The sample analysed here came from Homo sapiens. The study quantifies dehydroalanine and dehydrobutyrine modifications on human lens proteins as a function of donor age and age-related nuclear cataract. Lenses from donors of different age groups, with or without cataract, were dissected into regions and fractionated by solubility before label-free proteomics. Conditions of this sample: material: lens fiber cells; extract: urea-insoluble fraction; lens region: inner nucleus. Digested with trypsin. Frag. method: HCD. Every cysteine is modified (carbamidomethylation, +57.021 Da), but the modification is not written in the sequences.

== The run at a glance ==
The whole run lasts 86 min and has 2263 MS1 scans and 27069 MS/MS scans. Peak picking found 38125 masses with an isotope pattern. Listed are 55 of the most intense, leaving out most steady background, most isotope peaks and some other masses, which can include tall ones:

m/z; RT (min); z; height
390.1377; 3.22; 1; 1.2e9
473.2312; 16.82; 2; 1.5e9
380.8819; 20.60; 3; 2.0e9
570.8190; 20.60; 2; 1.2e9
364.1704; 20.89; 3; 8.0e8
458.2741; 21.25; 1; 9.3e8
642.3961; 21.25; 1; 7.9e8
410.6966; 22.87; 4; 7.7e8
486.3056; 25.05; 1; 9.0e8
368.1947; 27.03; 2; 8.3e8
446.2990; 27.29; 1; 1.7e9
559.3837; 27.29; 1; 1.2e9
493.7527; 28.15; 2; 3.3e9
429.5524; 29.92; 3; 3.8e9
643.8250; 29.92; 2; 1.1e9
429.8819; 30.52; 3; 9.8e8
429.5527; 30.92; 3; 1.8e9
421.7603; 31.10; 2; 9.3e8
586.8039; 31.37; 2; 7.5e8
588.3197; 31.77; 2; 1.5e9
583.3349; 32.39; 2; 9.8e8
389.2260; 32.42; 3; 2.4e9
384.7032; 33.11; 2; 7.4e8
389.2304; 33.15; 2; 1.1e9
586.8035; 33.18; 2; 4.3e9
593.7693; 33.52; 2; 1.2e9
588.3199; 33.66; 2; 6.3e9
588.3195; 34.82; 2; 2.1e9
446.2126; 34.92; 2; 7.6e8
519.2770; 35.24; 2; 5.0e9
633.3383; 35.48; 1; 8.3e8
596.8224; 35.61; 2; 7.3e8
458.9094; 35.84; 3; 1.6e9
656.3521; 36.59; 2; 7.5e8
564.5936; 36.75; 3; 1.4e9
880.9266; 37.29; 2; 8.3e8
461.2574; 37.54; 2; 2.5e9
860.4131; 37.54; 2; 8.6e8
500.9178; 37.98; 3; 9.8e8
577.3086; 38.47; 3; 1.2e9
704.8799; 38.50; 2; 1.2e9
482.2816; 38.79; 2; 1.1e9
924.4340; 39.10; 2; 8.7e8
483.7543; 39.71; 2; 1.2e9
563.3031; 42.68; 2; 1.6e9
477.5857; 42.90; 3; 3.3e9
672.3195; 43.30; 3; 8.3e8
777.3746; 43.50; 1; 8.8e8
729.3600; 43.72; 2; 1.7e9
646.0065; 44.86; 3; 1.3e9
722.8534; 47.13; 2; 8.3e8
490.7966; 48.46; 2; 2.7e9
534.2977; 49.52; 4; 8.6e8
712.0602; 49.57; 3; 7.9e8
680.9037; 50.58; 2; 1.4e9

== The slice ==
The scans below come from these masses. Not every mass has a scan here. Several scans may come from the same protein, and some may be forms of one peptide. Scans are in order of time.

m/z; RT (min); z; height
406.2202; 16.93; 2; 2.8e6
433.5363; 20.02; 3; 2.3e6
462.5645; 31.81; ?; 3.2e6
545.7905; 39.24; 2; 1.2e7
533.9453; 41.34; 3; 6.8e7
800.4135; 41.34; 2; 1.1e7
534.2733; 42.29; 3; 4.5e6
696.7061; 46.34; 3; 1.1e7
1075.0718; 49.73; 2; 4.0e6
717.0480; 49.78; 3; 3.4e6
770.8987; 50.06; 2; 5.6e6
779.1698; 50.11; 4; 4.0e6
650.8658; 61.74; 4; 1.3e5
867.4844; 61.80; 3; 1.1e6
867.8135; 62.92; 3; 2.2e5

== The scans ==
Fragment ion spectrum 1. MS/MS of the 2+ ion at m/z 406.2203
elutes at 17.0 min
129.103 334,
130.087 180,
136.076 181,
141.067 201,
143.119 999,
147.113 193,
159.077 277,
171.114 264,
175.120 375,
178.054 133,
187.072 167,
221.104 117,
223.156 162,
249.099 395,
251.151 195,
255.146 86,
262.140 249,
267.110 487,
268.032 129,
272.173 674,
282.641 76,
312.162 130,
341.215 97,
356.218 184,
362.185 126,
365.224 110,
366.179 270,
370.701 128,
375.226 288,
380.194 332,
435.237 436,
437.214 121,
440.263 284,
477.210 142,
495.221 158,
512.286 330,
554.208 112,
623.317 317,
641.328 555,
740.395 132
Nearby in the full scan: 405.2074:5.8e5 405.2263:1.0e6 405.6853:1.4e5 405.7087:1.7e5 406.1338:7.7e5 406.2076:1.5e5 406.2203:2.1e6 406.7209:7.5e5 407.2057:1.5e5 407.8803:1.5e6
Potential peptides: {"AVEHIN(+0.98)K": "almost certain"}
From: Alpha-enolase (ENO1, P06733)
Peak assignments: 129.103 [y(1)-H2O], 130.087 [y(1)-NH3], 143.119 [a(2)], 147.113 [y(1)], 171.114 [b(2)], 262.140 [y(2)], 312.162 [y(5)-H2O++], 362.185 [y(6)-NH3++], 366.179 [internal VEH], 370.701 [y(6)++], 375.226 [y(3)], 380.194 [internal EHI], 437.214 [b(4)], 495.221 [internal EHIN(+0.98)], 512.286 [y(4)], 623.317 [y(5)-H2O], 641.328 [y(5)], 740.395 [y(6)]

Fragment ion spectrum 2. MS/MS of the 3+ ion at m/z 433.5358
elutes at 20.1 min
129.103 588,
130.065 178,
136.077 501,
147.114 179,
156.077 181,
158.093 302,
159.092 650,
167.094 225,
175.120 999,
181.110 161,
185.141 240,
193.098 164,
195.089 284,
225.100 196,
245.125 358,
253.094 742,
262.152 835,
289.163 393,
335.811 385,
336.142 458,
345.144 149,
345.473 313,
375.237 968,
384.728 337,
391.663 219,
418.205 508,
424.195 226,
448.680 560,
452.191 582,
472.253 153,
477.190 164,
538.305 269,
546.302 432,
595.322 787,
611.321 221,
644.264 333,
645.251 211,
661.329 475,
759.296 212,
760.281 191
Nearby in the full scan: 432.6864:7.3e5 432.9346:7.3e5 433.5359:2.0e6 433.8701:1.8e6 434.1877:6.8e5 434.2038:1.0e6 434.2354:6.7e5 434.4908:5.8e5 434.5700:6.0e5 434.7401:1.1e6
Potential peptides: {"HGEGAWN(+0.98)KENR": "almost certain"}
From: Bisphosphoglycerate mutase (BPGM, P07738)
Peak assignments: 158.093 [y(1)-NH3], 159.092 [immonium W], 167.094 [a(2)], 175.120 [y(1)], 195.089 [b(2)], 289.163 [y(2)], 418.205 [y(3)], 424.195 [a(5)], 452.191 [b(5)], 546.302 [y(4)], 661.329 [y(5)]

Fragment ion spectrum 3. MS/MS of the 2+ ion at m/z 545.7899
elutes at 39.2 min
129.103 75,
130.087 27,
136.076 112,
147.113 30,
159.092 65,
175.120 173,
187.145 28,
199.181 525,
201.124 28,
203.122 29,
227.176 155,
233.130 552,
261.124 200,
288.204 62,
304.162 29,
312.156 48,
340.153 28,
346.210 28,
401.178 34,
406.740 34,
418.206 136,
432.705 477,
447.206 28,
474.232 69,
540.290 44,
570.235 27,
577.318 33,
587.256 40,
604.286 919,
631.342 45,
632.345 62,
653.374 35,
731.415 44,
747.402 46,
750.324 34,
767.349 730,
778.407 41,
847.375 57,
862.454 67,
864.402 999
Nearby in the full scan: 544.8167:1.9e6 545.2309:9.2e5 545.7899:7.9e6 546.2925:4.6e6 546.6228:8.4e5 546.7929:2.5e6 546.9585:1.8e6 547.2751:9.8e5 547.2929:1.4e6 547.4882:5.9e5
Potential peptides: {"LLPYWNER": "almost certain"}
From: Bisphosphoglycerate mutase (BPGM, P07738)
Peak assignments: 136.076 [immonium Y], 159.092 [immonium W], 175.120 [y(1)], 199.181 [a(2)], 227.176 [b(2)], 233.130 [internal PY-CO], 261.124 [internal PY], 304.162 [y(2)], 401.178 [y(3)-NH3], 418.206 [y(3)], 432.705 [y(6)++], 447.206 [internal PYW], 587.256 [y(4)-NH3], 604.286 [y(4)], 750.324 [y(5)-NH3], 767.349 [y(5)], 847.375 [y(6)-NH3], 864.402 [y(6)]

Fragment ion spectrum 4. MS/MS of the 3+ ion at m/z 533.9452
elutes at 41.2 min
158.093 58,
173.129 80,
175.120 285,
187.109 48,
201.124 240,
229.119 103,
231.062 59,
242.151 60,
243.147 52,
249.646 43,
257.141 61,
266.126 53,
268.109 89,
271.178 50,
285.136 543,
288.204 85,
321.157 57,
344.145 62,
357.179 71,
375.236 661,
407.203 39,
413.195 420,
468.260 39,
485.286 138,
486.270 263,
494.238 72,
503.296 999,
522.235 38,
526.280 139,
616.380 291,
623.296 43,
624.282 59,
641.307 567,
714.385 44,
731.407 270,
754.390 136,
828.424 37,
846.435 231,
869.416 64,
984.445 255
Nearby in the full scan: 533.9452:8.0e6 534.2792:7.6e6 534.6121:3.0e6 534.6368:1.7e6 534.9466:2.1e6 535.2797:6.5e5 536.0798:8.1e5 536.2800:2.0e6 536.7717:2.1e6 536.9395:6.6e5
Potential peptides: {"FHQLDIDDLQSIR": "almost certain"}
From: Carbonyl reductase [NADPH] 1 (CBR1, P16152) (or a close relative)
Peak assignments: 158.093 [y(1)-NH3], 173.129 [internal SI-CO], 175.120 [y(1)], 201.124 [internal SI], 229.119 [internal LD], 231.062 [internal DD], 242.151 [internal QL], 243.147 [y(4)-H2O++], 257.141 [a(2)], 266.126 [internal HQ], 271.178 [y(2)-NH3], 285.136 [b(2)], 288.204 [y(2)], 321.157 [b(5)++], 344.145 [internal DID], 357.179 [internal QLD], 375.236 [y(3)], 413.195 [b(3)], 485.286 [y(4)-H2O], 486.270 [y(4)-NH3], 494.238 [internal HQLD], 503.296 [y(4)], 526.280 [b(4)], 616.380 [y(5)], 623.296 [b(5)-H2O], 624.282 [b(5)-NH3], 641.307 [b(5)], 714.385 [y(6)-NH3], 731.407 [y(6)], 754.390 [b(6)], 828.424 [y(7)-H2O], 846.435 [y(7)], 869.416 [b(7)], 984.445 [b(8)]

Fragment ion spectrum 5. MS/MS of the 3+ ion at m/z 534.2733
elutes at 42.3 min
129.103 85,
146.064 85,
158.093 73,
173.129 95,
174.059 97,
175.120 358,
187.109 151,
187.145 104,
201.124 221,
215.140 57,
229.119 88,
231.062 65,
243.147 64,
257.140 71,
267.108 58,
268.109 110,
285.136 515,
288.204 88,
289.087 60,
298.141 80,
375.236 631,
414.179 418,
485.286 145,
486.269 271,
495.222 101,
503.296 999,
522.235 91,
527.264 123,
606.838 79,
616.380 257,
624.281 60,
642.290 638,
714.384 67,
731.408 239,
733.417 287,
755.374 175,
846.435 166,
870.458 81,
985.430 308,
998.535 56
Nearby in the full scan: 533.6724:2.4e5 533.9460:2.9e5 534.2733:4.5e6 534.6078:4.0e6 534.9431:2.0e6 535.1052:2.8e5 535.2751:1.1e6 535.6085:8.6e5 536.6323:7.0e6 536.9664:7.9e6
Compared with scan 4, this peptide measures about 0.98 Da heavier. Recurring here: that scan's b(2), y(1), y(2), y(3), y(4), y(5), y(6) and y(7). Moved by the same mass: scan 4's b(3) to 414.179, b(4) to 527.264, b(5) to 642.290, b(6) to 755.374, b(8) to 985.430.
Potential peptides: {"FHQ(+0.98)LDIDDLQSIR": "almost certain"}
From: Carbonyl reductase [NADPH] 1 (CBR1, P16152) (or a close relative)
Peak assignments: 158.093 [y(1)-NH3], 173.129 [internal SI-CO], 175.120 [y(1)], 201.124 [internal SI], 229.119 [internal LD], 231.062 [internal DD], 243.147 [y(4)-H2O++], 257.140 [a(2)], 267.108 [internal HQ(+0.98)], 285.136 [b(2)], 288.204 [y(2)], 375.236 [y(3)], 414.179 [b(3)], 485.286 [y(4)-H2O], 486.269 [y(4)-NH3], 495.222 [internal HQ(+0.98)LD], 503.296 [y(4)], 527.264 [b(4)], 616.380 [y(5)], 624.281 [b(5)-H2O], 642.290 [b(5)], 714.384 [y(6)-NH3], 731.408 [y(6)], 755.374 [b(6)], 846.435 [y(7)], 985.430 [b(8)]

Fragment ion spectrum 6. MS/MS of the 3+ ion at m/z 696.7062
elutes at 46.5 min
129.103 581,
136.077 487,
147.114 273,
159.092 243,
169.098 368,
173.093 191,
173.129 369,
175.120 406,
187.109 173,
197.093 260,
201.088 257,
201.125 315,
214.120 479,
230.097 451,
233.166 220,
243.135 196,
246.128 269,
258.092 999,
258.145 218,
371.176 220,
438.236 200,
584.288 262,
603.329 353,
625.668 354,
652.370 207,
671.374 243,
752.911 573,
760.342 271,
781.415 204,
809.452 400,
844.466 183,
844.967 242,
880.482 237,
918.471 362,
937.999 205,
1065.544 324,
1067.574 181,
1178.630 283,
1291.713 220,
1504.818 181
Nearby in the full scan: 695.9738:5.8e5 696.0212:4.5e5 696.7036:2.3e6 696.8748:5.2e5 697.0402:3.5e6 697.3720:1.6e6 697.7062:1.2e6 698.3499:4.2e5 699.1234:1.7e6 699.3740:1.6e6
Potential peptides: {"VNPCIGGVILFHETLYQK": "almost certain"}
From: Fructose-bisphosphate aldolase A (ALDOA, P04075)
Peak assignments: 129.103 [y(1)-H2O], 136.077 [immonium Y], 147.114 [y(1)], 197.093 [b(2)-NH3], 214.120 [b(2)], 230.097 [internal PC-CO], 258.092 [internal PC], 258.145 [y(2)-NH3], 371.176 [internal PCI], 438.236 [y(3)], 584.288 [b(5)], 625.668 [y(16)+++], 652.370 [y(5)], 752.911 [y(13)++], 781.415 [y(6)], 809.452 [y(14)++], 918.471 [y(7)], 937.999 [y(16)++], 1065.544 [y(8)], 1178.630 [y(9)], 1291.713 [y(10)], 1504.818 [y(13)]

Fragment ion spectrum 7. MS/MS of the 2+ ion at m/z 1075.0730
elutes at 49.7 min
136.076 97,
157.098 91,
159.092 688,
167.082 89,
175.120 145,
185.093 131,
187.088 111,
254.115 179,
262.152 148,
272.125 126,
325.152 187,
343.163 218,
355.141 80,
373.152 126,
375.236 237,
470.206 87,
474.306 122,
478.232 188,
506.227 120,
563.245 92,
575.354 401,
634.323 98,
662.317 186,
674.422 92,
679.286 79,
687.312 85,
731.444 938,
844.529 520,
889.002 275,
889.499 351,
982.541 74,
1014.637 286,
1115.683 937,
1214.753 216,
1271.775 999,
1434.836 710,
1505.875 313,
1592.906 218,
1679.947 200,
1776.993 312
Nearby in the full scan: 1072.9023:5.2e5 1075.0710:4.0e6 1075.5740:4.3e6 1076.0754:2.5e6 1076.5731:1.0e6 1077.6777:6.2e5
Potential peptides: {"EGWPSSAYGVTK(+42.01)IGVTVLSR": "highly likely"}
From: Carbonyl reductase [NADPH] 1 (CBR1, P16152)
Peak assignments: 136.076 [immonium Y], 157.098 [internal GV], 159.092 [immonium W], 167.082 [internal PS-H2O], 175.120 [y(1)], 185.093 [internal PS], 254.115 [internal PSS-H2O], 262.152 [y(2)], 272.125 [internal PSS], 343.163 [internal PSSA], 355.141 [b(3)-H2O], 373.152 [b(3)], 375.236 [y(3)], 470.206 [b(4)], 474.306 [y(4)], 506.227 [internal PSSAY], 563.245 [internal PSSAYG], 575.354 [y(5)], 674.422 [y(6)], 731.444 [y(7)], 844.529 [y(8)], 889.002 [y(17)++], 889.499 [y(17)++ isotope], 1014.637 [y(9)], 1115.683 [y(10)], 1214.753 [y(11)], 1271.775 [y(12)], 1434.836 [y(13)], 1505.875 [y(14)], 1592.906 [y(15)], 1679.947 [y(16)], 1776.993 [y(17)]

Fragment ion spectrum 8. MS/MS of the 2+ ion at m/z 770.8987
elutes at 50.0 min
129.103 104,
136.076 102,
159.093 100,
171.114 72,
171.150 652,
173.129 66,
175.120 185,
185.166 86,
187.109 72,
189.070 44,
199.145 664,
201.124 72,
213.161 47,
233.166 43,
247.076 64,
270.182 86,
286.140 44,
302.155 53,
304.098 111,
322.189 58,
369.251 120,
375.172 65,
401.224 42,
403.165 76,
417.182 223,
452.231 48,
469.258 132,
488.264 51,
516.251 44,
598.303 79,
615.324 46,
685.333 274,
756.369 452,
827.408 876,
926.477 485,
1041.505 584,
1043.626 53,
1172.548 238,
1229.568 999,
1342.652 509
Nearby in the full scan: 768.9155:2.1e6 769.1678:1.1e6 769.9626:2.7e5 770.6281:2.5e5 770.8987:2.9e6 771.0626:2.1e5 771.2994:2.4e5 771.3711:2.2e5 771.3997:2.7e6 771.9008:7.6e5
Potential peptides: {"VVIGMDVAASEFFR": "almost certain"}
From: Alpha-enolase (ENO1, P06733)
Peak assignments: 171.114 [internal IG], 171.150 [a(2)], 175.120 [y(1)], 185.166 [internal VI-CO], 189.070 [internal GM], 199.145 [b(2)], 213.161 [internal VI], 247.076 [internal MD], 270.182 [internal VIG], 286.140 [internal DVA], 302.155 [internal IGM], 304.098 [internal GMD], 322.189 [y(2)], 369.251 [b(4)], 401.224 [internal VIGM], 403.165 [internal GMDV], 417.182 [internal IGMD], 452.231 [y(3)-NH3], 469.258 [y(3)], 598.303 [y(4)], 615.324 [b(6)], 685.333 [y(5)], 756.369 [y(6)], 827.408 [y(7)], 926.477 [y(8)], 1041.505 [y(9)], 1172.548 [y(10)], 1229.568 [y(11)], 1342.652 [y(12)]

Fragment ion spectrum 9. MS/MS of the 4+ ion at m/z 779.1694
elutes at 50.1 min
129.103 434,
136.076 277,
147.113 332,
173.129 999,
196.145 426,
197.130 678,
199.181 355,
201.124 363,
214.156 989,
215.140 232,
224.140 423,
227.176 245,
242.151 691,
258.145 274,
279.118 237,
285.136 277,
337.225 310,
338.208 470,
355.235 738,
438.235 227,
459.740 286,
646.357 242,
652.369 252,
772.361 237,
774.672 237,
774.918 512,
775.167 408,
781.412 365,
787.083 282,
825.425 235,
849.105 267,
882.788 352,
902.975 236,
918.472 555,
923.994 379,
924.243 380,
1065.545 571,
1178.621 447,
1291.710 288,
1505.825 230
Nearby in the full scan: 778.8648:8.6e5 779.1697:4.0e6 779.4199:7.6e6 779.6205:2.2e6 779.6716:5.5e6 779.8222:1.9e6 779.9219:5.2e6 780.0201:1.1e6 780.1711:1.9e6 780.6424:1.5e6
Against scan 6, this peptide measures about 1025.55 Da heavier. Recurring here: that scan's y(1), y(3), y(5), y(6), y(7), y(8), y(9) and y(10).
Potential peptides: {"QLLLTADDRVNPCIGGVILFHETLYQK": "almost certain"}
From: Fructose-bisphosphate aldolase A (ALDOA, P04075)
Peak assignments: 129.103 [y(1)-H2O], 136.076 [immonium Y], 147.113 [y(1)], 197.130 [internal LT-H2O], 199.181 [internal LL-CO], 214.156 [a(2)], 215.140 [internal LT], 224.140 [b(2)-H2O], 227.176 [internal LL], 242.151 [b(2)], 258.145 [y(2)-NH3], 285.136 [internal FH], 337.225 [b(3)-H2O], 338.208 [b(3)-NH3], 355.235 [b(3)], 438.235 [y(3)], 459.740 [y(7)++], 646.357 [y(10)++], 652.369 [y(5)], 774.672 [precursor-H2O++++], 774.918 [precursor-NH3++++], 775.167 [precursor-NH3++++ isotope], 781.412 [y(6)], 787.083 [y(20)+++], 825.425 [y(21)+++], 849.105 [y(22)+++], 882.788 [y(23)+++], 902.975 [b(17)-H2O++], 918.472 [y(7)], 1065.545 [y(8)], 1178.621 [y(9)], 1291.710 [y(10)]

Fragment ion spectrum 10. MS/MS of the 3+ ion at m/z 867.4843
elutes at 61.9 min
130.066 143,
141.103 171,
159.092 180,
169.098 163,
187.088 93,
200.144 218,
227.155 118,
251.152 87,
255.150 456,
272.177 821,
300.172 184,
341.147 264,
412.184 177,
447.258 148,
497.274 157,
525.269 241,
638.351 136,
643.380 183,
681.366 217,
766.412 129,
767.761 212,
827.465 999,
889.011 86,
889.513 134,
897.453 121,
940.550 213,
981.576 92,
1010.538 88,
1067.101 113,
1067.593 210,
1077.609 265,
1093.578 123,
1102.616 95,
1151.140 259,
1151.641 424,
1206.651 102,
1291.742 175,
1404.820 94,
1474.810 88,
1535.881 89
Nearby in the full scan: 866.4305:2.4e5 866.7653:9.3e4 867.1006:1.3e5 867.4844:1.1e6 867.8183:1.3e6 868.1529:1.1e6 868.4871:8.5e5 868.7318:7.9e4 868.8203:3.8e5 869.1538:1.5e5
Potential peptides: {"WLPAGDALLQMITIHLPSPVTAQK": "almost certain"}
From: Elongation factor 2 (EEF2, P13639)
Peak assignments: 141.103 [internal PA-CO], 159.092 [immonium W], 169.098 [internal PA], 251.152 [internal IH], 272.177 [a(2)], 300.172 [b(2)], 341.147 [internal PAGD], 412.184 [internal PAGDA], 447.258 [y(4)], 497.274 [internal PVTAQ], 525.269 [internal PAGDAL], 643.380 [y(6)], 767.761 [y(22)+++], 827.465 [y(8)], 889.011 [y(16)++], 889.513 [y(16)++ isotope], 940.550 [y(9)], 1067.101 [y(20)++], 1077.609 [y(10)], 1102.616 [y(21)++], 1151.140 [y(22)++], 1151.641 [y(22)++ isotope], 1291.742 [y(12)], 1404.820 [y(13)], 1535.881 [y(14)]

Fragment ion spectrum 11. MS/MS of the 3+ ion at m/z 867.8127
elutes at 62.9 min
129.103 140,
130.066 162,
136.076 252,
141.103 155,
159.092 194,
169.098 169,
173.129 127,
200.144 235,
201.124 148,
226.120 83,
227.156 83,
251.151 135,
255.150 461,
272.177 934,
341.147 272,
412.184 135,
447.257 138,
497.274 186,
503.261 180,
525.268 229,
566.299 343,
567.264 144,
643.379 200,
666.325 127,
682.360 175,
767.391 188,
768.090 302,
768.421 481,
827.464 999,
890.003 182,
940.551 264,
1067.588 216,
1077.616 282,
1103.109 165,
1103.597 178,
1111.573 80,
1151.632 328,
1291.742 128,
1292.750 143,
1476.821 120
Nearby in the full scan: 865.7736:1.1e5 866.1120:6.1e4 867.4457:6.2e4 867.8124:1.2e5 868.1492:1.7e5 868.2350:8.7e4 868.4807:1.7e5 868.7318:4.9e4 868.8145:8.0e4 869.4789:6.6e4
Against scan 10, this peptide measures about 0.99 Da heavier. Recurring here: that scan's y(4), y(6), y(8), y(9), y(10) and y(12). Moved by the same mass, divided by the ion's charge: scan 10's y(20)++ to 1067.588, y(21)++ to 1103.109, y(22)++ to 1151.632, y(22)+++ to 768.090.
Potential peptides: {"WLPAGDALLQ(+0.98)MITIHLPSPVTAQK": "more likely than not"}
From: Elongation factor 2 (EEF2, P13639), if the peptide is right
Peak assignments: 129.103 [y(1)-H2O], 141.103 [internal PA-CO], 159.092 [immonium W], 169.098 [internal PA], 173.129 [internal VT-CO], 201.124 [internal VT], 226.120 [internal PAG], 251.151 [internal IH], 272.177 [a(2)], 341.147 [internal PAGD], 412.184 [internal PAGDA], 447.257 [y(4)], 497.274 [internal PVTAQ], 525.268 [internal PAGDAL], 643.379 [y(6)], 768.090 [y(22)+++], 768.421 [y(22)+++ isotope], 827.464 [y(8)], 940.551 [y(9)], 1067.588 [y(20)++], 1077.616 [y(10)], 1103.109 [y(21)++], 1151.632 [y(22)++], 1291.742 [y(12)], 1292.750 [y(12) isotope]

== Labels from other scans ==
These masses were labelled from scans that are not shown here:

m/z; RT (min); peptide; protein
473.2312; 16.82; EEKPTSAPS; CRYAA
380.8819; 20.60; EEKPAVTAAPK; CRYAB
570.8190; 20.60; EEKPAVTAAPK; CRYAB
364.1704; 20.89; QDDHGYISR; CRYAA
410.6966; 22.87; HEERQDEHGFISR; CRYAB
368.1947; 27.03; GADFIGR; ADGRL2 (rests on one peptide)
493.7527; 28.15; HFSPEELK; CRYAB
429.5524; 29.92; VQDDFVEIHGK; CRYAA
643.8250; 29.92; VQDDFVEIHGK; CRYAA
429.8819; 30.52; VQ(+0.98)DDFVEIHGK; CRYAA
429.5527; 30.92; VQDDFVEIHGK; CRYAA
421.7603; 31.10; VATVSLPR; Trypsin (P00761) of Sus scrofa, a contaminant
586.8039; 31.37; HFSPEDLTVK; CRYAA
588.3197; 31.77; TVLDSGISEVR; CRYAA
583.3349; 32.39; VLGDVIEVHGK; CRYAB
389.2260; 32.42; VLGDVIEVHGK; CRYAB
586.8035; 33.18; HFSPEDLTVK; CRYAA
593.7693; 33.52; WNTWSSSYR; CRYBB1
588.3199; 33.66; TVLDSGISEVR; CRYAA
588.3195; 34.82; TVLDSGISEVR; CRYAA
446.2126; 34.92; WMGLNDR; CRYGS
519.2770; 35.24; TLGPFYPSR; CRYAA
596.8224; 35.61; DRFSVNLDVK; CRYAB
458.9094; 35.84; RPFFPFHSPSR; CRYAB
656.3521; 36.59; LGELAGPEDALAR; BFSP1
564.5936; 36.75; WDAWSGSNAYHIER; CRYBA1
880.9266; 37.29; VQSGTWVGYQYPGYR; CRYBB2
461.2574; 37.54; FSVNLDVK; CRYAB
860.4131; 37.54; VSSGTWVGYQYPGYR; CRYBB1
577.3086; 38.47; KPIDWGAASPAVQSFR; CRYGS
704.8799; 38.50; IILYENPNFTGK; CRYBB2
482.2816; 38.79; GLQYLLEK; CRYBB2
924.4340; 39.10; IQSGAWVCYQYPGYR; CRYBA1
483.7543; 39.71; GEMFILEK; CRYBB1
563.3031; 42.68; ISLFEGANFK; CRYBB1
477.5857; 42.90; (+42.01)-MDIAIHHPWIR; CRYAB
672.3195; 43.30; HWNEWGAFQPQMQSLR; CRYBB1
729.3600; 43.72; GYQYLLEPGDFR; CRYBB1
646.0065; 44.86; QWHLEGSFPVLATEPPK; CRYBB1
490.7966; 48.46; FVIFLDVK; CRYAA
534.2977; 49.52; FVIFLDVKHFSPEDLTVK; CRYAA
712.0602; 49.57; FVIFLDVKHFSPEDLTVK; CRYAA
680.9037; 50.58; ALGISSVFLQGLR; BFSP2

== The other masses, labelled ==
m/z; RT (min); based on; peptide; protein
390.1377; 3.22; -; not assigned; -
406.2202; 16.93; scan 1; AVEHIN(+0.98)K; ENO1
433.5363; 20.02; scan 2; HGEGAWN(+0.98)KENR; BPGM
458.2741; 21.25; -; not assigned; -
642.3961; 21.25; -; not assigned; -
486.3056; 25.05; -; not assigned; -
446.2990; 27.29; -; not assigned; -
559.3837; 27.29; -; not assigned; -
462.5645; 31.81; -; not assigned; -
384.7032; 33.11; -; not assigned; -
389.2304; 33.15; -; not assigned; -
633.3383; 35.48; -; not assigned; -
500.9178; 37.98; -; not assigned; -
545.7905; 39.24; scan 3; LLPYWNER; BPGM
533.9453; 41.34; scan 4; FHQLDIDDLQSIR; CBR1 (or a close relative)
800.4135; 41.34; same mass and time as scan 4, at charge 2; FHQLDIDDLQSIR; CBR1 (or a close relative)
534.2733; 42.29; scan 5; FHQ(+0.98)LDIDDLQSIR; CBR1 (or a close relative)
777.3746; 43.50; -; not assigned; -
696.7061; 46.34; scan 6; VNPCIGGVILFHETLYQK; ALDOA
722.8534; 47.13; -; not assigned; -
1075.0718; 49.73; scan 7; EGWPSSAYGVTK(+42.01)IGVTVLSR; CBR1
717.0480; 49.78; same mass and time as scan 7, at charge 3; EGWPSSAYGVTK(+42.01)IGVTVLSR; CBR1
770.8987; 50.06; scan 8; VVIGMDVAASEFFR; ENO1
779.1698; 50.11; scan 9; QLLLTADDRVNPCIGGVILFHETLYQK; ALDOA
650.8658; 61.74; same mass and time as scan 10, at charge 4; WLPAGDALLQMITIHLPSPVTAQK; EEF2
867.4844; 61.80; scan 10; WLPAGDALLQMITIHLPSPVTAQK; EEF2
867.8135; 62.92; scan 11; WLPAGDALLQ(+0.98)MITIHLPSPVTAQK (uncertain); EEF2, if the peptide is right

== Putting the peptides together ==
- Scans 1 and 8: 2 peptides of Alpha-enolase (ENO1, P06733). These scans cover residues 65-71 and 240-253 of its 434 residues.
- Scans 2 and 3: 2 peptides of Bisphosphoglycerate mutase (BPGM, P07738). These scans cover residues 11-21 and 165-172 of its 259 residues.
- Scans 4, 5 and 7: 2 peptides of Carbonyl reductase [NADPH] 1 (CBR1, P16152). These scans cover residues 59-71 and 187-206 of its 277 residues. 1 of the peptides could also come from a close relative.
- Scans 6 and 9: 2 peptides of Fructose-bisphosphate aldolase A (ALDOA, P04075). These scans cover residues 61-87 of its 364 residues.